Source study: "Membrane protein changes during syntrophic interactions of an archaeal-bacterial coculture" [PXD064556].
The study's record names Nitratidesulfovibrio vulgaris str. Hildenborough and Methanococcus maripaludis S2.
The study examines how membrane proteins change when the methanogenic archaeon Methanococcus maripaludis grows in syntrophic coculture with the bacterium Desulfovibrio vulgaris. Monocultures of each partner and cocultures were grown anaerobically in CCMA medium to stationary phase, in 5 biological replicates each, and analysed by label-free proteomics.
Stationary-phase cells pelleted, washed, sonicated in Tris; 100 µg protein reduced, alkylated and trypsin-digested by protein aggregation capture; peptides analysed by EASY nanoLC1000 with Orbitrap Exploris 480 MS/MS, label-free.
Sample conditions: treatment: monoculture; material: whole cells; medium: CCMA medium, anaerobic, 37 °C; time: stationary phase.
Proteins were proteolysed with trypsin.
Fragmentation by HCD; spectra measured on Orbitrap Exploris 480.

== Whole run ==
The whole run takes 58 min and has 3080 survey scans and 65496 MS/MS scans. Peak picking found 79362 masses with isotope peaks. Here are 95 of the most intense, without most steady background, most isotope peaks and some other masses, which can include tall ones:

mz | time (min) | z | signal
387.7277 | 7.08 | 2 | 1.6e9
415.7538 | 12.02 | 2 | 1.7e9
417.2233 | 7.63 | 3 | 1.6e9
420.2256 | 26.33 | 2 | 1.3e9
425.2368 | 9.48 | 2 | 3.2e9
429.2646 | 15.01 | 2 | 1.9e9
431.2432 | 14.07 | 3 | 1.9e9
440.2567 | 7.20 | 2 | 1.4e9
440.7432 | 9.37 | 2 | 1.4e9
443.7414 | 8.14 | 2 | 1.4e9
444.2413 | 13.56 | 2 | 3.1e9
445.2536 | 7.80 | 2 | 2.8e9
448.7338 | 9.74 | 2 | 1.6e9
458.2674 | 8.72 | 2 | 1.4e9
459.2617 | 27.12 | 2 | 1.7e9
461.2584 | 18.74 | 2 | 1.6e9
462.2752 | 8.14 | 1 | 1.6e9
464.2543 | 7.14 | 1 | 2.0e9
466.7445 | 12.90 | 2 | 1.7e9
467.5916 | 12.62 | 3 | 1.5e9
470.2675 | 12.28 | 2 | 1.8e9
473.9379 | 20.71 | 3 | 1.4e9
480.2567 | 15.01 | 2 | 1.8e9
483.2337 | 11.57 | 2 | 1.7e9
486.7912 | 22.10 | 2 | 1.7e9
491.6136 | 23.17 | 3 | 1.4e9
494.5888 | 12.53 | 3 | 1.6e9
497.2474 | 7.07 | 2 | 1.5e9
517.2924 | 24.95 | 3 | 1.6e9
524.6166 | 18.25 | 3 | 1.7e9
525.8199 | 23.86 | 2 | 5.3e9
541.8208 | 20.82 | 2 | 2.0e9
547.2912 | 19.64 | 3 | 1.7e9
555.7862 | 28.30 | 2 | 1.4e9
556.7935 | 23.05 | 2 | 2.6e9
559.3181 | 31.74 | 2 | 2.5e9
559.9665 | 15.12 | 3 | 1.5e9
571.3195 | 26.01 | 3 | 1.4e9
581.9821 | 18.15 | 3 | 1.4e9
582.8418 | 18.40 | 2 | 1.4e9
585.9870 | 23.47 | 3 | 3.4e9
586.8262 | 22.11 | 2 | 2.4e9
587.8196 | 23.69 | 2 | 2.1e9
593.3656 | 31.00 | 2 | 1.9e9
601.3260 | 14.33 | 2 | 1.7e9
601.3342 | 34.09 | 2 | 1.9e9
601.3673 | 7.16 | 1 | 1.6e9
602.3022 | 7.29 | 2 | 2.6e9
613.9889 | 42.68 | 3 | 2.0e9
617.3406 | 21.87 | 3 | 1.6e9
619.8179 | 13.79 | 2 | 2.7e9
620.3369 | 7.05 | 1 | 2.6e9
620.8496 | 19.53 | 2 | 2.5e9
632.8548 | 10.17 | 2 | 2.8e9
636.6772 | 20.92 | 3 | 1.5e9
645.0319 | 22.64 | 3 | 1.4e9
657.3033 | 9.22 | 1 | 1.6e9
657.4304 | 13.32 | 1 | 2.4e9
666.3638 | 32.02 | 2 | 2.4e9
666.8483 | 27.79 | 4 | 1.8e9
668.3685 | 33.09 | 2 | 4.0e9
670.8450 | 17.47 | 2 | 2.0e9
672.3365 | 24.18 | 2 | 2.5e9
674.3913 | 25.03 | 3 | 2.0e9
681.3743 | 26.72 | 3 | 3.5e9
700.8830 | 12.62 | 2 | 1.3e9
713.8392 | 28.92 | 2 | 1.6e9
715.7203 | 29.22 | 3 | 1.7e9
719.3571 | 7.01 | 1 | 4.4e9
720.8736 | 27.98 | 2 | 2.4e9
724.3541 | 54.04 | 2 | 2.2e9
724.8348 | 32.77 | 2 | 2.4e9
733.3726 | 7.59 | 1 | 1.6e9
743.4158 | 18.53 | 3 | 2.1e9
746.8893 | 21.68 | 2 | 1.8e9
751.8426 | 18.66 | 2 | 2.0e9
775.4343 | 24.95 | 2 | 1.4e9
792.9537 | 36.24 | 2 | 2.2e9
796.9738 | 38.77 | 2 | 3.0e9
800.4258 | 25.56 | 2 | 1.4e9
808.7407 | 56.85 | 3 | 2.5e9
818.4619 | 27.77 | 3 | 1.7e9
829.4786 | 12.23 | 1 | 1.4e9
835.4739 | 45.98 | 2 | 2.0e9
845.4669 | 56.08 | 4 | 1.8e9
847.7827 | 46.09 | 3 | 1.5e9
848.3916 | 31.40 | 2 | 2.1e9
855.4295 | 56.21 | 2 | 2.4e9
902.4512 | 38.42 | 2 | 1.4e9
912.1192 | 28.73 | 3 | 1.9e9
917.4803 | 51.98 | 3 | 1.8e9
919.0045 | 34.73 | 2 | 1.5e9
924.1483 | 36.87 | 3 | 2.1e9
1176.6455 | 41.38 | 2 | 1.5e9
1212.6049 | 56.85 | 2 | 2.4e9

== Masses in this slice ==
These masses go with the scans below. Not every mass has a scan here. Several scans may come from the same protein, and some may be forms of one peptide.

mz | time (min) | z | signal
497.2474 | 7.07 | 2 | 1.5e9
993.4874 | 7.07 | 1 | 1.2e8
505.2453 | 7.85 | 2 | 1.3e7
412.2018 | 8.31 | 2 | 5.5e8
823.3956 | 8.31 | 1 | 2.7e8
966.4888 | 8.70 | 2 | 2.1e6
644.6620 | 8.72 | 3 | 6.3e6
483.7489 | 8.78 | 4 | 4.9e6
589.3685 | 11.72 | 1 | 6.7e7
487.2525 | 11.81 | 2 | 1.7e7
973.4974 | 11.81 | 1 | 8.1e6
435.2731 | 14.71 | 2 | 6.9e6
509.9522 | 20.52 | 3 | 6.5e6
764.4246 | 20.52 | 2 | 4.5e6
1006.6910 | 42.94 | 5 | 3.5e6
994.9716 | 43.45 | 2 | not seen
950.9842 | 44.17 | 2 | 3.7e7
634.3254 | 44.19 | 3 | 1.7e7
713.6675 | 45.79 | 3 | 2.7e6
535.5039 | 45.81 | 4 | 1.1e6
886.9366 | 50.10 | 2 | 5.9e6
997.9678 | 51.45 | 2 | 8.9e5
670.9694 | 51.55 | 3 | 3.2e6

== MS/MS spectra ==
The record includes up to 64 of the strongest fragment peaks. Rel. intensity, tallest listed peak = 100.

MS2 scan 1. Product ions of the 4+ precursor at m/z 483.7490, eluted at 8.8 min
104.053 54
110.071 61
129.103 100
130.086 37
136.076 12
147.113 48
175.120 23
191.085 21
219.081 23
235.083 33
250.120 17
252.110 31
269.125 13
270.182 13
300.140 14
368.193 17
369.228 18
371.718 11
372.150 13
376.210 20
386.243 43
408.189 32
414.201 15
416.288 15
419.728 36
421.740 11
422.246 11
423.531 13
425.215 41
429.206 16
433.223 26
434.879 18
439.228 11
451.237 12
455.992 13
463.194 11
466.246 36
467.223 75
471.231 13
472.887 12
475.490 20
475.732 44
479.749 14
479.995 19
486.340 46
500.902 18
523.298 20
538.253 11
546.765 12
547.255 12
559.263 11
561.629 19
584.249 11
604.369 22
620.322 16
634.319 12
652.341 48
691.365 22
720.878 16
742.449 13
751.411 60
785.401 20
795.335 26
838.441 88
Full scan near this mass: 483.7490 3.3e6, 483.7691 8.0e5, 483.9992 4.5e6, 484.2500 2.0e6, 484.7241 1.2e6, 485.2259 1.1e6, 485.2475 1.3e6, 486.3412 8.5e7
Peptide call: NHLENNPRDTHSTVGLK - 90%
Protein: Small ribosomal subunit protein uS15 (rps15, Q6LWX5)
Interpreted peaks: y1 at 147.113; y4 at 416.288; y6 at 604.369; y8++ at 421.740; b2 at 252.110; y1-H2O at 129.103; y1-NH3 at 130.086; b2-NH3 at 235.083; imm. H at 110.071; y8++ isotope at 422.246

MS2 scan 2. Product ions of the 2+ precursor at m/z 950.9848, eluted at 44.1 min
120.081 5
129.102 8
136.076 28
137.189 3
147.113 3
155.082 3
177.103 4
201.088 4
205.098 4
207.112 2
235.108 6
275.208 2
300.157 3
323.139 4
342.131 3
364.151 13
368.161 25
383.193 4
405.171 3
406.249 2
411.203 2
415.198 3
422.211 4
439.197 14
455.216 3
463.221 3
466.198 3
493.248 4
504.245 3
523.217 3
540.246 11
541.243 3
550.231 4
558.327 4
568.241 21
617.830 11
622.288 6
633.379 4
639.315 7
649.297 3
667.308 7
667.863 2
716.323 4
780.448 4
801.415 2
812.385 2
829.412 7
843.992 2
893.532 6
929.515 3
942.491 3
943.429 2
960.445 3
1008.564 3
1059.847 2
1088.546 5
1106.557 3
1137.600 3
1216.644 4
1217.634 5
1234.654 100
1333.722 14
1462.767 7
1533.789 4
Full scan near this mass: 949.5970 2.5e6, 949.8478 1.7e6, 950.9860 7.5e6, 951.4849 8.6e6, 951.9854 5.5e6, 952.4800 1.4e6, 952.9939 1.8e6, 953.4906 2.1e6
Peptide call: GFYAEVPEDLFNLMKK - 99%
Protein: Small ribosomal subunit protein uS15 (rps15, Q6LWX5)
Interpreted peaks: y1 at 147.113; y2 at 275.208; y3 at 406.249; y5 at 633.379; y6 at 780.448; y7 at 893.532; y8 at 1008.564; y9 at 1137.600; y10 at 1234.654; y10++ at 617.830; y11 at 1333.722; y12 at 1462.767; y13 at 1533.789; b2 at 205.098; b3 at 368.161; b4 at 439.197; b5 at 568.241; b6 at 667.308; y1-H2O at 129.102; y10-H2O at 1216.644; y10-NH3 at 1217.634; b5-H2O at 550.231; b6-H2O at 649.297; a2 at 177.103; a4 at 411.203; a5 at 540.246; a6 at 639.315; internal AE at 201.088; internal YA-CO at 207.112; internal YA at 235.108; internal AEV at 300.157; internal PED at 342.131; internal YAE at 364.151; internal EVPE at 455.216; internal YAEV at 463.221; internal PEDLFN at 716.323; imm. F at 120.081; imm. Y at 136.076

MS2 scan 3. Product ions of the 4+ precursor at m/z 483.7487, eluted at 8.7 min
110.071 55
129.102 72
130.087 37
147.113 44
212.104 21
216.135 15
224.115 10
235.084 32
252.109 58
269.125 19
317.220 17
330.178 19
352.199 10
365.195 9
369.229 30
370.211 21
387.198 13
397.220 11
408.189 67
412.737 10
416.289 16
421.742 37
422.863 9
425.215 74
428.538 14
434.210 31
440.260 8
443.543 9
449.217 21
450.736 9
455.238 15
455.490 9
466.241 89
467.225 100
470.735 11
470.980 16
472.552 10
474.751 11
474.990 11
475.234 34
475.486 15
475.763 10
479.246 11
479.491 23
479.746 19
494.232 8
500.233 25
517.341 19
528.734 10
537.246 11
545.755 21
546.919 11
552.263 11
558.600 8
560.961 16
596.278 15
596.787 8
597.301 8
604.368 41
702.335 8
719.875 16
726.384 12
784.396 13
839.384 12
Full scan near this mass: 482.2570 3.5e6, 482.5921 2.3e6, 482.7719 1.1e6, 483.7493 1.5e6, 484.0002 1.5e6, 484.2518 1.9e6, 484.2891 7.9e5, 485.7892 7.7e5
The same precursor as scan 1 and at about the same time. Recurring here: that scan's b2, y1, y4, y6 and y8++.
Peptide call: NHLENNPRDTHSTVGLK - 99%
Protein: Small ribosomal subunit protein uS15 (rps15, Q6LWX5)
Interpreted peaks: y1 at 147.113; y3 at 317.220; y4 at 416.289; y5 at 517.341; y6 at 604.368; y8++ at 421.742; y13++ at 719.875; y14++ at 784.396; y15+++ at 560.961; y16++++ at 455.238; b2 at 252.109; b3 at 365.195; b4 at 494.232; b9++ at 545.755; b10++ at 596.278; b11+++ at 443.543; b12+++ at 472.552; y1-H2O at 129.102; y1-NH3 at 130.087; y8-H2O++ at 412.737; b2-NH3 at 235.084; b9-NH3++ at 537.246; a2 at 224.115; a4 at 466.241; parent-NH3++++ at 479.491; internal HSTV at 425.215; imm. H at 110.071; y16++++ isotope at 455.490; parent-NH3++++ isotope at 479.746

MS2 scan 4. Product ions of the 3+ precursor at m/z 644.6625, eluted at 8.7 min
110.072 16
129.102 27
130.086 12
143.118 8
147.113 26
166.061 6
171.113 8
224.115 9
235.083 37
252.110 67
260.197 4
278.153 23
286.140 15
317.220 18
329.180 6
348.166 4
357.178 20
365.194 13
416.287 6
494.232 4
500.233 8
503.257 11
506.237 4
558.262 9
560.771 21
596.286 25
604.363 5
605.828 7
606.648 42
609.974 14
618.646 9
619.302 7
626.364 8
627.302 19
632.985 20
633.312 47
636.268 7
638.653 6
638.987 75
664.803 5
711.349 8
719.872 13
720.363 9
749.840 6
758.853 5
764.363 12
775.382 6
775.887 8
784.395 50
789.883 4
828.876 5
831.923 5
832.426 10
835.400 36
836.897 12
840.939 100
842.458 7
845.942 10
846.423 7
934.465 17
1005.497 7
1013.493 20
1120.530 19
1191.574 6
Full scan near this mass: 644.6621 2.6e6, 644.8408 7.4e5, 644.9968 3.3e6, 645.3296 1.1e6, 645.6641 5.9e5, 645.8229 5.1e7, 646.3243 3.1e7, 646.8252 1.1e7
The same neutral mass as scan 3, in a different charge state and at about the same time. Shared peaks include that scan's b4, b10++, y1, y3, y4, y6, y13++ and y14++.
Peptide call: NHLENNPRDTHSTVGLK - 99%
Protein: Small ribosomal subunit protein uS15 (rps15, Q6LWX5)
Interpreted peaks: y1 at 147.113; y2 at 260.197; y3 at 317.220; y4 at 416.287; y6 at 604.363; y8 at 842.458; y11++ at 605.828; y13++ at 719.872; y14++ at 784.395; y15++ at 840.939; y16+++ at 606.648; b2 at 252.110; b3 at 365.194; b4 at 494.232; b10 at 1191.574; b10++ at 596.286; b11++ at 664.803; b13++ at 758.853; b15++ at 836.897; y1-H2O at 129.102; y1-NH3 at 130.086; y13-NH3++ at 711.349; y14-H2O++ at 775.382; y14-NH3++ at 775.887; y15-H2O++ at 831.923; y15-NH3++ at 832.426; b2-NH3 at 235.083; b3-NH3 at 348.166; b13-H2O++ at 749.840; a2 at 224.115; parent-H2O+++ at 638.653; parent-NH3+++ at 638.987; internal GL-CO at 143.118; internal GL at 171.113; internal LEN at 357.178; imm. H at 110.072

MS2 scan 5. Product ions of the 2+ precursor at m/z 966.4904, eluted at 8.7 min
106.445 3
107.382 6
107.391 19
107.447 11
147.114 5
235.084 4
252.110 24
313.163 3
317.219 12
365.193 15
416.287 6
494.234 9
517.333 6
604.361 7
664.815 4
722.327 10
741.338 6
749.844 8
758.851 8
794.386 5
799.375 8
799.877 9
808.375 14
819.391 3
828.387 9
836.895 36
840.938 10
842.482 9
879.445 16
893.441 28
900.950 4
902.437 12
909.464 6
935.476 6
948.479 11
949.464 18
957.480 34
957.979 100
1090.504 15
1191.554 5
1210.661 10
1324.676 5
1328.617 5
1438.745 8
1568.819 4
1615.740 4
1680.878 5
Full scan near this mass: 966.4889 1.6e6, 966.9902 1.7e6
The same neutral mass as scan 3, in a different charge state and at about the same time. Shared peaks include scan 3's b2, b3, b4, y1, y3, y4, y5 and y6.
Peptide call: NHLENNPRDTHSTVGLK - 99%
Protein: Small ribosomal subunit protein uS15 (rps15, Q6LWX5)
Interpreted peaks: y1 at 147.114; y3 at 317.219; y4 at 416.287; y5 at 517.333; y6 at 604.361; y8 at 842.482; y11 at 1210.661; y12 at 1324.676; y13 at 1438.745; y15 at 1680.878; y15++ at 840.938; y16++ at 909.464; b2 at 252.110; b3 at 365.193; b4 at 494.234; b6 at 722.327; b9 at 1090.504; b10 at 1191.554; b11 at 1328.617; b11++ at 664.815; b13++ at 758.851; b14 at 1615.740; b14++ at 808.375; b15++ at 836.895; b16++ at 893.441; y16-NH3++ at 900.950; b2-NH3 at 235.084; b13-H2O++ at 749.844; b14-H2O++ at 799.375; b14-NH3++ at 799.877; b15-NH3++ at 828.387; parent-H2O++ at 957.480; parent-NH3++ at 957.979

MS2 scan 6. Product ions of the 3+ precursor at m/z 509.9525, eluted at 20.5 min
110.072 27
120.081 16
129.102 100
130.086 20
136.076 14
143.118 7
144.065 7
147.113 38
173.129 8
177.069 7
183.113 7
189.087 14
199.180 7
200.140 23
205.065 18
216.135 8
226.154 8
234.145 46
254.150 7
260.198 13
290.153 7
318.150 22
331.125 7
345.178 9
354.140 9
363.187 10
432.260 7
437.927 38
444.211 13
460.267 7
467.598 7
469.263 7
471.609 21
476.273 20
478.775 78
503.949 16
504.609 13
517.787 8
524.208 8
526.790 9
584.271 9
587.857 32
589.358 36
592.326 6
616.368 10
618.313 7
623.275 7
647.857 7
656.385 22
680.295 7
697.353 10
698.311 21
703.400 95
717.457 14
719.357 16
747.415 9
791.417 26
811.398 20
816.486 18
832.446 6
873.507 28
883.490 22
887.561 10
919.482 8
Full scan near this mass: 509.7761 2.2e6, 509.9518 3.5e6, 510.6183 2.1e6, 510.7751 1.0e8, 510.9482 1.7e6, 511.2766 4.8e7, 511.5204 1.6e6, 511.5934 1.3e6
Peptide call: DTHSTVGLKLIESK - 99%
Protein: Small ribosomal subunit protein uS15 (rps15, Q6LWX5)
Interpreted peaks: y1 at 147.113; y2 at 234.145; y3 at 363.187; y4 at 476.273; y5 at 589.358; y6 at 717.457; y8 at 887.561; y11++ at 587.857; y12++ at 656.385; y12+++ at 437.927; y13+++ at 471.609; b3 at 354.140; b7 at 698.311; b8 at 811.398; b10++ at 526.790; b12++ at 647.857; y1-H2O at 129.102; y1-NH3 at 130.086; y2-H2O at 216.135; y3-H2O at 345.178; b5-H2O at 524.208; b6-H2O at 623.275; b7-H2O at 680.295; b10-H2O++ at 517.787; a2 at 189.087; parent-H2O+++ at 503.949; imm. H at 110.072
Probable co-eluting peptide: M(+15.99)GISNELIK, 2+, precursor 510.78. Ions: b2 at 205.065; y2 at 260.198; b3 at 318.150; y5 at 616.368; y6 at 703.400; y7 at 816.486; y8 at 873.507

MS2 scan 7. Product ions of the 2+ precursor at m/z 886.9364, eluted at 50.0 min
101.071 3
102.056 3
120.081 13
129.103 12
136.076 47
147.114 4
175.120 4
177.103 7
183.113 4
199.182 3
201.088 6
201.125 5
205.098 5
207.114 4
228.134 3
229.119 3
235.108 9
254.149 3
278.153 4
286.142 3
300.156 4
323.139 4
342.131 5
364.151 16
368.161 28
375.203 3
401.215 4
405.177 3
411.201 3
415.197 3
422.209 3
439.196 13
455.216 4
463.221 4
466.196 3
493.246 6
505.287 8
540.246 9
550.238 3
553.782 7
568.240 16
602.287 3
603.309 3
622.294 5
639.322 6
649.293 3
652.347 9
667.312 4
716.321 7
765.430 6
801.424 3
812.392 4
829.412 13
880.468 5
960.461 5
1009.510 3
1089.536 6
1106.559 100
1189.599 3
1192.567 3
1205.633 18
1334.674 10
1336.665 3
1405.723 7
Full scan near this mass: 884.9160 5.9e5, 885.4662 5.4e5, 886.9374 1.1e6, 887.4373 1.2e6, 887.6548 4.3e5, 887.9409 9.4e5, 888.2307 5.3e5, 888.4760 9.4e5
Relative to scan 2, this peptide measures about 128.10 Da lighter. Shared peaks include that scan's b2, b3, b4, b5, b6 and y1. Shifted by that mass: that scan's y3 to 278.153 (y2 here), y5 to 505.287 (y4 here), y6 to 652.347 (y5 here), y7 to 765.430 (y6 here), y8 to 880.468 (y7 here).
Peptide call: GFYAEVPEDLFNLMK - 99%
Protein: Small ribosomal subunit protein uS15 (rps15, Q6LWX5)
Interpreted peaks: y1 at 147.114; y2 at 278.153; y4 at 505.287; y5 at 652.347; y6 at 765.430; y7 at 880.468; y8 at 1009.510; y9 at 1106.559; y9++ at 553.782; y10 at 1205.633; y10++ at 603.309; y11 at 1334.674; y12 at 1405.723; b2 at 205.098; b3 at 368.161; b4 at 439.196; b5 at 568.240; b6 at 667.312; y1-H2O at 129.103; y9-NH3 at 1089.536; b5-H2O at 550.238; b6-H2O at 649.293; a2 at 177.103; a4 at 411.201; a5 at 540.246; internal AE at 201.088; internal EV-CO at 201.125; internal YA-CO at 207.114; internal NL at 228.134; internal EV at 229.119; internal YA at 235.108; internal AEV at 300.156; internal PED at 342.131; internal YAE at 364.151; internal LFN at 375.203; internal EVPE at 455.216; internal YAEV at 463.221; internal PEDLF at 602.287; imm. E at 102.056; imm. F at 120.081; imm. Y at 136.076

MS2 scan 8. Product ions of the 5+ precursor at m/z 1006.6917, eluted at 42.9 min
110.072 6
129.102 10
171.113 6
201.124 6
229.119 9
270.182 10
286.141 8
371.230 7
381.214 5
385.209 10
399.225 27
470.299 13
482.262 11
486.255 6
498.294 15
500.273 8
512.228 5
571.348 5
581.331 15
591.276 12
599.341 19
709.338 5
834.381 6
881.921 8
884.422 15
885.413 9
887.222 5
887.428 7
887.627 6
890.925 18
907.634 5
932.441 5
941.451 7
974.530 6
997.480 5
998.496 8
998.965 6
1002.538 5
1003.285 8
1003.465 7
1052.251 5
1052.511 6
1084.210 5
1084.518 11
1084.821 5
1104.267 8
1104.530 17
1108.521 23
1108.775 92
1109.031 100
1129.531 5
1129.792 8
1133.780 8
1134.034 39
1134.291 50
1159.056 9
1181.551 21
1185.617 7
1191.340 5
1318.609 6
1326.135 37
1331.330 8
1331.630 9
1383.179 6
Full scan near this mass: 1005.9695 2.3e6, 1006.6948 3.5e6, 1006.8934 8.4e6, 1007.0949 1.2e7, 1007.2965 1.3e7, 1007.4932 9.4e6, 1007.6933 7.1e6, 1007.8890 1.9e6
Peptide call: no confident match

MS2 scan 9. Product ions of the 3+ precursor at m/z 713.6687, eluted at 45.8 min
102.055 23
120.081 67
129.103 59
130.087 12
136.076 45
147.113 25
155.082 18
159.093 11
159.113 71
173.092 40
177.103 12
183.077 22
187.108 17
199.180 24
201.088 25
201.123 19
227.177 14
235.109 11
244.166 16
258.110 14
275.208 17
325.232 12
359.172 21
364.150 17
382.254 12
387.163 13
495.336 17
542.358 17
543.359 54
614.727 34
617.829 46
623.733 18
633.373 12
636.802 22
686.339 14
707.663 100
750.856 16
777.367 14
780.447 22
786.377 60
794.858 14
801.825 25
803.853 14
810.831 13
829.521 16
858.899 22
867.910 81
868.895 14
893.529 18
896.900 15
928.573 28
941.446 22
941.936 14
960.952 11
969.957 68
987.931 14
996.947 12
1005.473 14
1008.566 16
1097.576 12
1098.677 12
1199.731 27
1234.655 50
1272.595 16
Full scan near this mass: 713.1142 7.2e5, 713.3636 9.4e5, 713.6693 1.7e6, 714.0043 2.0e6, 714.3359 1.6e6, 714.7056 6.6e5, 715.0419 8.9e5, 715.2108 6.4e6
Compared with scan 2, this peptide measures about 238.03 Da heavier. The peaks in common include scan 2's y1, y2, y5, y6, y7, y8, y10 and y10++.
Peptide call: EAGFYAEVPEDLFNLMKK with a calcium ion in place of two protons (+37.947 Da) (unlocalised) - 90%
Protein: Small ribosomal subunit protein uS15 (rps15, Q6LWX5)
Interpreted peaks: y1 at 147.113; y2 at 275.208; y5 at 633.373; y6 at 780.447; y7 at 893.529; y8 at 1008.566; y10 at 1234.655; y10++ at 617.829; y12++ at 750.856; y13++ at 786.377; y14++ at 867.910; y15++ at 941.446; y16++ at 969.957; y17++ at 1005.473; b2 at 201.088; b3 at 258.110; b17++ at 996.947; y1-H2O at 129.103; y1-NH3 at 130.087; y13-H2O++ at 777.367; y14-H2O++ at 858.899; y16-H2O++ at 960.952; b2-H2O at 183.077; b4-H2O at 387.163; b17-H2O++ at 987.931; a1 at 102.055; a2 at 173.092; parent-H2O+++ at 707.663; internal YA at 235.109; imm. F at 120.081; imm. Y at 136.076

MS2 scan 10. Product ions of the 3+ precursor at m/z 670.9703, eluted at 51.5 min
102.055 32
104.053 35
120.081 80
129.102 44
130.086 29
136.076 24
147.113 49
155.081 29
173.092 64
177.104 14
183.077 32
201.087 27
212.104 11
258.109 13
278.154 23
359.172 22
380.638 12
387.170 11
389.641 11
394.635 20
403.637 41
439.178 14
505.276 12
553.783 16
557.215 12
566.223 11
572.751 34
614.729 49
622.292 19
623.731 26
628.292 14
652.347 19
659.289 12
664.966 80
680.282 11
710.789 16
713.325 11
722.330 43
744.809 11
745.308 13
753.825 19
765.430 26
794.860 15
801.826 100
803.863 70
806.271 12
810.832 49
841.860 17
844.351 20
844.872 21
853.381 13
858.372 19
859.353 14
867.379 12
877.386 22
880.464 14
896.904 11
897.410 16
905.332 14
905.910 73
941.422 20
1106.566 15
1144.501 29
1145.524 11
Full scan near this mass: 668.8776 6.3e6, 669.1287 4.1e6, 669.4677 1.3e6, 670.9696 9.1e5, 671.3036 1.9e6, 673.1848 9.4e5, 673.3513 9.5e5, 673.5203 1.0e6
Against scan 7, this peptide measures about 238.03 Da heavier. The peaks in common include scan 7's y1, y2, y4, y5, y6, y7, y9 and y9++. Shifted by that mass, divided by the ion's charge: that scan's b5 to 806.271 (b7 here), b6 to 905.332 (b8 here), y10++ to 722.330 (y12++ here).
Peptide call: EAGFYAEVPEDLFNLMK with a potassium ion in place of a proton (+37.956 Da); the site is not settled - 90%
Protein: Small ribosomal subunit protein uS15 (rps15, Q6LWX5)
Interpreted peaks: y1 at 147.113; y2 at 278.154; y4 at 505.276; y5 at 652.347; y6 at 765.430; y7 at 880.464; y9 at 1106.566; y9++ at 553.783; y12++ at 722.330; y13++ at 803.863; y14++ at 877.386; y15++ at 905.910; y16++ at 941.422; b2 at 201.087; b3 at 258.109; b7 at 806.271; b8 at 905.332; y1-H2O at 129.102; y1-NH3 at 130.086; y12-H2O++ at 713.325; y13-H2O++ at 794.860; y15-H2O++ at 896.904; y15-NH3++ at 897.410; b2-H2O at 183.077; b4-H2O at 387.170; a1 at 102.055; a2 at 173.092; parent-H2O+++ at 664.966; internal NLM at 359.172; imm. M at 104.053; imm. F at 120.081; imm. Y at 136.076

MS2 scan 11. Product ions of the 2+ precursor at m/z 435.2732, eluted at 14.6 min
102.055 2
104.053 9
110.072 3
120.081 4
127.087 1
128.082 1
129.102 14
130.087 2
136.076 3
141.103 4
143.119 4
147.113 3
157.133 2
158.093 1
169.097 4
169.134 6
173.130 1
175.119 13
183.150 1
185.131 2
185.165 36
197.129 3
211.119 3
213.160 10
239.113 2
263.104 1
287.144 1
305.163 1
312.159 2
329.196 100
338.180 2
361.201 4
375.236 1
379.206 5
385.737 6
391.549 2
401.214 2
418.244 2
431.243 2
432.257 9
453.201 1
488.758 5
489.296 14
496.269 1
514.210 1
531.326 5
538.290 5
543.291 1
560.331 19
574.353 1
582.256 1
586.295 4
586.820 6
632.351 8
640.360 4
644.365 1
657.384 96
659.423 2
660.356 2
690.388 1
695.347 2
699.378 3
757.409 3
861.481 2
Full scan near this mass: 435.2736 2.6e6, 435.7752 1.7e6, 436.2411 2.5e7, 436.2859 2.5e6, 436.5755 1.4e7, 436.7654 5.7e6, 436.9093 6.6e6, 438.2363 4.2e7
Peptide call: VLPAKWR - 95%
Protein: Small ribosomal subunit protein uS15 (rps15, Q6LWX5)
Interpreted peaks: y1 at 175.119; y2 at 361.201; y3 at 489.296; y4 at 560.331; y5 at 657.384; y5++ at 329.196; y6++ at 385.737; b2 at 213.160; y1-NH3 at 158.093; y5-NH3 at 640.360; a2 at 185.165; internal PA-CO at 141.103; internal PA at 169.097
Probable co-eluting peptide: MPVDSDKVGISR, 3+, precursor 435.23. Ions: y3 at 375.236; y4 at 432.257; y5 at 531.326; y6 at 659.423; y8 at 861.481

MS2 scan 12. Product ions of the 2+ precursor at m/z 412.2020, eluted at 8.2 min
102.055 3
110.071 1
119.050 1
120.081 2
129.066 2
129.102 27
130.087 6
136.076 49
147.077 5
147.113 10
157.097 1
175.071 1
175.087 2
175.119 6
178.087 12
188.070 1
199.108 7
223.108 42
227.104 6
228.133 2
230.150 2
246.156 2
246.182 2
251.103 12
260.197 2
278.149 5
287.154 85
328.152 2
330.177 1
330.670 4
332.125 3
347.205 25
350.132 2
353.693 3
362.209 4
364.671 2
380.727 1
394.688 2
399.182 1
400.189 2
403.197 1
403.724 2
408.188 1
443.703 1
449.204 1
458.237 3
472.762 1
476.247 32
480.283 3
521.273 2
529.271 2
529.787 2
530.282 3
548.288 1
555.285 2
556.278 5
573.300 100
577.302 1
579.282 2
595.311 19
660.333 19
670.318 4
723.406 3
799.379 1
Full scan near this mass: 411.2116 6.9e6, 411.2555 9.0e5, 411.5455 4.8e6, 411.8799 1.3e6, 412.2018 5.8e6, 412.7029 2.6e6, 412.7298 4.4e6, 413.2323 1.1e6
Peptide call: YSPETAR - 99%
Protein: Small ribosomal subunit protein uS15 (rps15, Q6LWX5)
Interpreted peaks: y1 at 175.119; y2 at 246.156; y3 at 347.205; y4 at 476.247; y5 at 573.300; y5++ at 287.154; y6 at 660.333; y6++ at 330.670; b2 at 251.103; y3-NH3 at 330.177; y4-H2O at 458.237; y5-H2O at 555.285; y5-NH3 at 556.278; y5-H2O++ at 278.149; a2 at 223.108; parent-H2O++ at 403.197; internal PE-CO at 199.108; internal PE at 227.104; internal PET at 328.152; imm. E at 102.055; imm. Y at 136.076
Probable co-eluting peptide: TKDSFVK, 2+, precursor 412.73. Ions: y1 at 147.113; b2 at 230.150; y2 at 246.182; y4 at 480.283; b5 at 579.282; y5 at 595.311; y6 at 723.406

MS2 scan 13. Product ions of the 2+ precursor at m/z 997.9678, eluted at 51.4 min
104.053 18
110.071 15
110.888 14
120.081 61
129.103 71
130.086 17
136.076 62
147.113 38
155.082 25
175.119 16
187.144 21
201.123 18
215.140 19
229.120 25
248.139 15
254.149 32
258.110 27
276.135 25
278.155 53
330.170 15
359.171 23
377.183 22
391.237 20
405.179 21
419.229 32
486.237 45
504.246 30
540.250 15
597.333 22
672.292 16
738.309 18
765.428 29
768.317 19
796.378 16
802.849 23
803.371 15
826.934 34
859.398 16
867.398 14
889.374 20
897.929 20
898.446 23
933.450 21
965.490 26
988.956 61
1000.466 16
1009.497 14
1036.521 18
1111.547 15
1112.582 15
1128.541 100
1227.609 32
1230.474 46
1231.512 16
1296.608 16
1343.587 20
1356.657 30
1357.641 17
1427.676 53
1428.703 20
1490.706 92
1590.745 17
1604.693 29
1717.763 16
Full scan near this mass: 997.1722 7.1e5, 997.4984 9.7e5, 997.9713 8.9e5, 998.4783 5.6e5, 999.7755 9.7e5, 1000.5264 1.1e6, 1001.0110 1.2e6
Compared with scan 10, the neutral mass is about 15.97 Da lighter. Shared peaks include scan 10's b3, y1, y2 and y6. Moved by the same mass, divided by the ion's charge: that scan's y15++ to 897.929, y16++ to 933.450.
Peptide call: EAGFYAEVPEDLFNLMK and a sodium ion in place of a proton (+21.982 Da), position not fixed by the fragments - 90%
Protein: Small ribosomal subunit protein uS15 (rps15, Q6LWX5)
Interpreted peaks: y1 at 147.113; y2 at 278.155; y3 at 391.237; y6 at 765.428; y9 at 1128.541; y10 at 1227.609; y11 at 1356.657; y12 at 1427.676; y13 at 1590.745; y15++ at 897.929; y16++ at 933.450; b3 at 258.110; b4 at 405.179; b7 at 768.317; b8 at 867.398; b11 at 1230.474; b12 at 1343.587; b14 at 1604.693; b15 at 1717.763; y1-H2O at 129.103; y1-NH3 at 130.086; a4 at 377.183; parent-H2O++ at 988.956; internal EV-CO at 201.123; internal EV at 229.120; internal AGF at 276.135; internal PED(+21.98)LFN at 738.309; imm. M at 104.053; imm. F at 120.081; imm. Y at 136.076

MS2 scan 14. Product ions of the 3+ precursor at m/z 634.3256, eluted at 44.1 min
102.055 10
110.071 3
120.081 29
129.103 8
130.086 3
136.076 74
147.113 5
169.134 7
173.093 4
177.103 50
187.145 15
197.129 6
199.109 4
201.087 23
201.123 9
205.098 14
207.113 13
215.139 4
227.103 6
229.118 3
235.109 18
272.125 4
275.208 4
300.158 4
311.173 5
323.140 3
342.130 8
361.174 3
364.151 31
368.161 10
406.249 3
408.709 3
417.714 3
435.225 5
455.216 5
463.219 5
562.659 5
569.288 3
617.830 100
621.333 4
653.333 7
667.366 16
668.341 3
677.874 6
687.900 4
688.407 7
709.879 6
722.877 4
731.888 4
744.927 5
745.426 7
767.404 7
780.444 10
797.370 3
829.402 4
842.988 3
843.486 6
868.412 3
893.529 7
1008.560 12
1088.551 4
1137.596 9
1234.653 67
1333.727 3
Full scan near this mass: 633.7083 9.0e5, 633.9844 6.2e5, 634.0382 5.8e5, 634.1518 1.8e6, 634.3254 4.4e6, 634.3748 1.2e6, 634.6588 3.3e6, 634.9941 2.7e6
The same neutral mass as scan 2, at another charge and at about the same time. Shared peaks include scan 2's y3, y6, y7, y8, y9, y10, y10++ and y11.
Peptide call: GFYAEVPEDLFNLMKK - 99%
Protein: Small ribosomal subunit protein uS15 (rps15, Q6LWX5)
Interpreted peaks: y1 at 147.113; y2 at 275.208; y3 at 406.249; y6 at 780.444; y7 at 893.529; y8 at 1008.560; y9 at 1137.596; y10 at 1234.653; y10++ at 617.830; y11 at 1333.727; y11++ at 667.366; y12++ at 731.888; y13++ at 767.404; b2 at 205.098; b3 at 368.161; y1-H2O at 129.103; y1-NH3 at 130.086; y12-H2O++ at 722.877; a2 at 177.103; internal VP-CO at 169.134; internal AE-CO at 173.093; internal VP at 197.129; internal PE-CO at 199.109; internal AE at 201.087; internal EV-CO at 201.123; internal YA-CO at 207.113; internal PE at 227.103; internal EV at 229.118; internal YA at 235.109; internal AEV at 300.158; internal PED at 342.130; internal YAE at 364.151; internal EVPE at 455.216; internal YAEV at 463.219; imm. E at 102.055; imm. F at 120.081; imm. Y at 136.076

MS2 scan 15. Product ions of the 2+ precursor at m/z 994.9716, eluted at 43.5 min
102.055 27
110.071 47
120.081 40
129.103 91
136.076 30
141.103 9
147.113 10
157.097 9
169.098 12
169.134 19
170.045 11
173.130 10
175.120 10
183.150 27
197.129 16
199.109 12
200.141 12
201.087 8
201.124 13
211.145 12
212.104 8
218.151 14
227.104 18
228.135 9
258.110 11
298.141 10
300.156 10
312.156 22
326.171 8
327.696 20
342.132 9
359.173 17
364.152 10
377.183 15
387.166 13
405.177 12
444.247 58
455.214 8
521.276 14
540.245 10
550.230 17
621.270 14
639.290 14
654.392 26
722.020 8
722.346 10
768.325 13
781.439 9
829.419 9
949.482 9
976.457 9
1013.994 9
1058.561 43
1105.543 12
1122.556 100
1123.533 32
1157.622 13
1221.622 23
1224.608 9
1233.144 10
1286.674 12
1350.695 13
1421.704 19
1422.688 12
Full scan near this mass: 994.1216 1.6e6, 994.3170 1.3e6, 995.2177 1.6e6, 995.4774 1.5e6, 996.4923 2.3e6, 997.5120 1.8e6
Compared with scan 13, this peptide measures about 5.99 Da lighter. The peaks in common include that scan's b3, b4, b7 and y1. Moved by the same mass: that scan's y9 to 1122.556, y10 to 1221.622, y12 to 1421.704.
Peptide call: EAGFYAEVPEDLFNLM(+15.99)K - 99%
Protein: Small ribosomal subunit protein uS15 (rps15, Q6LWX5)
Interpreted peaks: y1 at 147.113; y4 at 521.276; y6 at 781.439; y9 at 1122.556; y10 at 1221.622; y12 at 1421.704; b2 at 201.087; b3 at 258.110; b4 at 405.177; b6 at 639.290; b7 at 768.325; y1-H2O at 129.103; y9-CH4SO at 1058.561; y9-NH3 at 1105.543; y10-CH4SO at 1157.622; y11-CH4SO at 1286.674; b4-H2O at 387.166; b5-H2O at 550.230; b6-H2O at 621.270; a1 at 102.055; a4 at 377.183; internal AEV at 300.156; internal EVP at 326.171; internal PED at 342.132; internal YAE at 364.152; internal EVPE at 455.214; imm. F at 120.081; imm. Y at 136.076

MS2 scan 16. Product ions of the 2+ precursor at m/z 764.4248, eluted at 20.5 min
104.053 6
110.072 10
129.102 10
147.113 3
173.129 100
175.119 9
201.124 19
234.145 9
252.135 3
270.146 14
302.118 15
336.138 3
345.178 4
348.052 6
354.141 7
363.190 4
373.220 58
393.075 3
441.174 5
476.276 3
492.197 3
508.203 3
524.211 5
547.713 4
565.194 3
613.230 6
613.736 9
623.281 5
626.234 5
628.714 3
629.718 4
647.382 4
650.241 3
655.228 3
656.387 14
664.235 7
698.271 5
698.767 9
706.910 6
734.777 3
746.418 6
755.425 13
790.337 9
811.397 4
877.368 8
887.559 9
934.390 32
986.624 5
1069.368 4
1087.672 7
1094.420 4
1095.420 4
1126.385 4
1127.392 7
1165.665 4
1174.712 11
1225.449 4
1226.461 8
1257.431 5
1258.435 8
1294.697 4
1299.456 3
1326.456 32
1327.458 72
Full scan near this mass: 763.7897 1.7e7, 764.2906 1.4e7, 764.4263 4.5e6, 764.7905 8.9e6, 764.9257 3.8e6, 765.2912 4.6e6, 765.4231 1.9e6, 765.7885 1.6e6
The same neutral mass as scan 6, at another charge and at about the same time. Recurring here: scan 6's b3, b8, y1, y2, y3, y4, y8 and y12++.
Peptide call: DTHSTVGLKLIESK - 99%
Protein: Small ribosomal subunit protein uS15 (rps15, Q6LWX5)
Interpreted peaks: y1 at 147.113; y2 at 234.145; y3 at 363.190; y4 at 476.276; y8 at 887.559; y9 at 986.624; y10 at 1087.672; y11 at 1174.712; y12++ at 656.387; y13++ at 706.910; b3 at 354.141; b4 at 441.174; b8 at 811.397; b11 at 1165.665; b12 at 1294.697; y1-H2O at 129.102; y3-H2O at 345.178; y12-H2O++ at 647.382; b5-H2O at 524.211; b6-H2O at 623.281; parent-H2O++ at 755.425; imm. H at 110.072

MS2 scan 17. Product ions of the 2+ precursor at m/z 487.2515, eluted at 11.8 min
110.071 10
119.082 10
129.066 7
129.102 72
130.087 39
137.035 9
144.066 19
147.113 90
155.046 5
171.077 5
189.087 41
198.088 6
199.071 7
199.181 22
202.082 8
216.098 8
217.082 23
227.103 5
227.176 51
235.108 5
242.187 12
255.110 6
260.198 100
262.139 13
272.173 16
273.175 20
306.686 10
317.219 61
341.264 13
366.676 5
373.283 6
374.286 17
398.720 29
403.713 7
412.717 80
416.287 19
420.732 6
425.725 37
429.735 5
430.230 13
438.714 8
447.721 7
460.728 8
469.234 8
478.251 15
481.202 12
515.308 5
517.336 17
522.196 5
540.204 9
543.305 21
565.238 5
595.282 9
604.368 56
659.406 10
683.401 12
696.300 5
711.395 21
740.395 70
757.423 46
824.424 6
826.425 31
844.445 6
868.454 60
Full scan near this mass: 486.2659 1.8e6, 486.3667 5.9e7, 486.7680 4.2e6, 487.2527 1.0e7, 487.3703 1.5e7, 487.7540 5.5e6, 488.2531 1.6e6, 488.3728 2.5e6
Compared with scan 4, this peptide measures about 958.48 Da lighter. Shared peaks include that scan's y1, y2, y3, y4 and y6.
Peptide call: DTH(+15.99)STVGLK - 90%
Protein: Small ribosomal subunit protein uS15 (rps15, Q6LWX5)
Interpreted peaks: y1 at 147.113; y2 at 260.198; y3 at 317.219; y4 at 416.287; y5 at 517.336; y6 at 604.368; y7 at 757.423; y8++ at 429.735; b2 at 217.082; y1-H2O at 129.102; y1-NH3 at 130.087; y2-H2O at 242.187; y7-NH3 at 740.395; y8-H2O++ at 420.732; b2-H2O at 199.071; b5-H2O at 540.204; b7-H2O at 696.300; a2 at 189.087; parent-H2O++ at 478.251; internal TH(+15.99) at 255.110; imm. H at 110.071

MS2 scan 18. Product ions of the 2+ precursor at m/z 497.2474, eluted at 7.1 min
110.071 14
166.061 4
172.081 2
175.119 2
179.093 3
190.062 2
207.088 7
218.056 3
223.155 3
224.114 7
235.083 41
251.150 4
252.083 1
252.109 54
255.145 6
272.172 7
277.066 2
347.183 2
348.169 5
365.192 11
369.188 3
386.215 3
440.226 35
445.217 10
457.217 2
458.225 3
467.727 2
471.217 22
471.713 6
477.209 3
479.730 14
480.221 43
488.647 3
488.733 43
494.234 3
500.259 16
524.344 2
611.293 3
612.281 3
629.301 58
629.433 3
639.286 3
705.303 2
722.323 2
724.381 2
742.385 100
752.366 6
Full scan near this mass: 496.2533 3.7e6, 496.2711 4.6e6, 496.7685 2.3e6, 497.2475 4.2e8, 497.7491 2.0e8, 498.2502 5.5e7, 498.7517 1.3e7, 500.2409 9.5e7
Relative to scan 4, the neutral mass is about 938.49 Da lighter. The peaks in common include scan 4's b2, b3 and b4.
Peptide call: NHLENNPR - 99%
Protein: Small ribosomal subunit protein uS15 (rps15, Q6LWX5)
Interpreted peaks: y1 at 175.119; y2 at 272.172; y3 at 386.215; y4 at 500.259; y5 at 629.301; y6 at 742.385; y7++ at 440.226; b2 at 252.109; b3 at 365.192; b4 at 494.234; b6 at 722.323; y2-NH3 at 255.145; y3-NH3 at 369.188; y5-H2O at 611.293; y6-H2O at 724.381; b2-NH3 at 235.083; b3-H2O at 347.183; b3-NH3 at 348.169; b4-NH3 at 477.209; b6-NH3 at 705.303; a2 at 224.114; parent-NH3++ at 488.733; internal HL-CO at 223.155; internal HL at 251.150; internal LENN at 471.217; imm. H at 110.071

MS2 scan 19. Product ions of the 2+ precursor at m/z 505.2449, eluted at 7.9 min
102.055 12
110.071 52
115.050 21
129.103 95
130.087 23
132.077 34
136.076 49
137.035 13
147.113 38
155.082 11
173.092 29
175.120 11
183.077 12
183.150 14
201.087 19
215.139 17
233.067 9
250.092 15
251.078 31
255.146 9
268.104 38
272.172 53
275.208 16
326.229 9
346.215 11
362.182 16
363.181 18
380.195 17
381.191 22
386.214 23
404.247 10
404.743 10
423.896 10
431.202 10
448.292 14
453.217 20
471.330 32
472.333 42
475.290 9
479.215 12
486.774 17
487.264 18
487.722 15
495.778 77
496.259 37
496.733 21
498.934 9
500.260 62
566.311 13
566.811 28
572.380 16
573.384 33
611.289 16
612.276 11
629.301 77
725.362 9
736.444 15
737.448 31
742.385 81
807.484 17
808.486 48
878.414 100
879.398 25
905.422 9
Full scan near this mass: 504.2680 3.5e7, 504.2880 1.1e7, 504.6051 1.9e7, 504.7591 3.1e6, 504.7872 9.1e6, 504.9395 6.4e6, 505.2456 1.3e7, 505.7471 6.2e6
Against scan 18, the neutral mass is about 15.99 Da heavier. The peaks in common include scan 18's y1, y2, y3, y4, y5 and y6. Shifted by that mass: scan 18's b2 to 268.104, b3 to 381.191.
Peptide call: NH(+15.99)LENNPR - 75%
Protein: Small ribosomal subunit protein uS15 (rps15, Q6LWX5), if the peptide is right
Interpreted peaks: y1 at 175.120; y2 at 272.172; y3 at 386.214; y4 at 500.260; y5 at 629.301; y6 at 742.385; b2 at 268.104; b3 at 381.191; y2-NH3 at 255.146; y5-H2O at 611.289; y5-NH3 at 612.276; y6-NH3 at 725.362; y7-NH3 at 878.414; b2-H2O at 250.092; b2-NH3 at 251.078; b3-H2O at 363.181; parent-NH3++ at 496.733; imm. E at 102.055; imm. H at 110.071

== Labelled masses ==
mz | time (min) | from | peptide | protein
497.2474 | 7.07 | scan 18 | NHLENNPR | rps15
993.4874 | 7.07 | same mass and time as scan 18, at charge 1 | NHLENNPR | rps15
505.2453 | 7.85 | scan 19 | NH(+15.99)LENNPR (uncertain) | rps15, if the peptide is right
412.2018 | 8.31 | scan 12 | YSPETAR | rps15
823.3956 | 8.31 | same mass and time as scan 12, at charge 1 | YSPETAR | rps15
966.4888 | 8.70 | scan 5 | NHLENNPRDTHSTVGLK | rps15
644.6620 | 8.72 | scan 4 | NHLENNPRDTHSTVGLK | rps15
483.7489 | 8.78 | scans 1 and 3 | NHLENNPRDTHSTVGLK | rps15
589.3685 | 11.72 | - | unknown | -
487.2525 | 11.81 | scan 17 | DTH(+15.99)STVGLK | rps15
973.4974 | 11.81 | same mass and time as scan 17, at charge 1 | DTH(+15.99)STVGLK | rps15
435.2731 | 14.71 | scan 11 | VLPAKWR | rps15
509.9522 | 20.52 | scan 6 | DTHSTVGLKLIESK | rps15
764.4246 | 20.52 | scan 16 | DTHSTVGLKLIESK | rps15
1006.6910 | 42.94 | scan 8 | unknown | -
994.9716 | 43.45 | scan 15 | EAGFYAEVPEDLFNLM(+15.99)K | rps15
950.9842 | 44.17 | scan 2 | GFYAEVPEDLFNLMKK | rps15
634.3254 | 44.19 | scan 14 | GFYAEVPEDLFNLMKK | rps15
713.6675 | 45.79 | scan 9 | EAGFYAEVPEDLFNLMKK with a calcium ion in place of two protons (+37.947 Da) (unlocalised) | rps15
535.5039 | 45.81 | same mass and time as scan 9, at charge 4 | EAGFYAEVPEDLFNLMKK with a calcium ion in place of two protons (+37.947 Da); the site is not settled | rps15
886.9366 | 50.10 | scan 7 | GFYAEVPEDLFNLMK | rps15
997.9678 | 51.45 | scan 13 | EAGFYAEVPEDLFNLMK and a sodium ion in place of a proton (+21.982 Da), position not fixed by the fragments | rps15
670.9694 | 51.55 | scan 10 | EAGFYAEVPEDLFNLMK + a potassium ion in place of a proton (+37.956 Da) (site open) | rps15

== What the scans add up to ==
- Scans 1, 2, 3, 4, 5, 6, 7, 9, 10, 11, 12, 13, 14, 15, 16, 17 and 18: 10 peptides of Small ribosomal subunit protein uS15 (rps15, Q6LWX5). These scans cover residues 77-94, 100-121 and 134-147 of its 151 residues. Scan 19 may belong here too.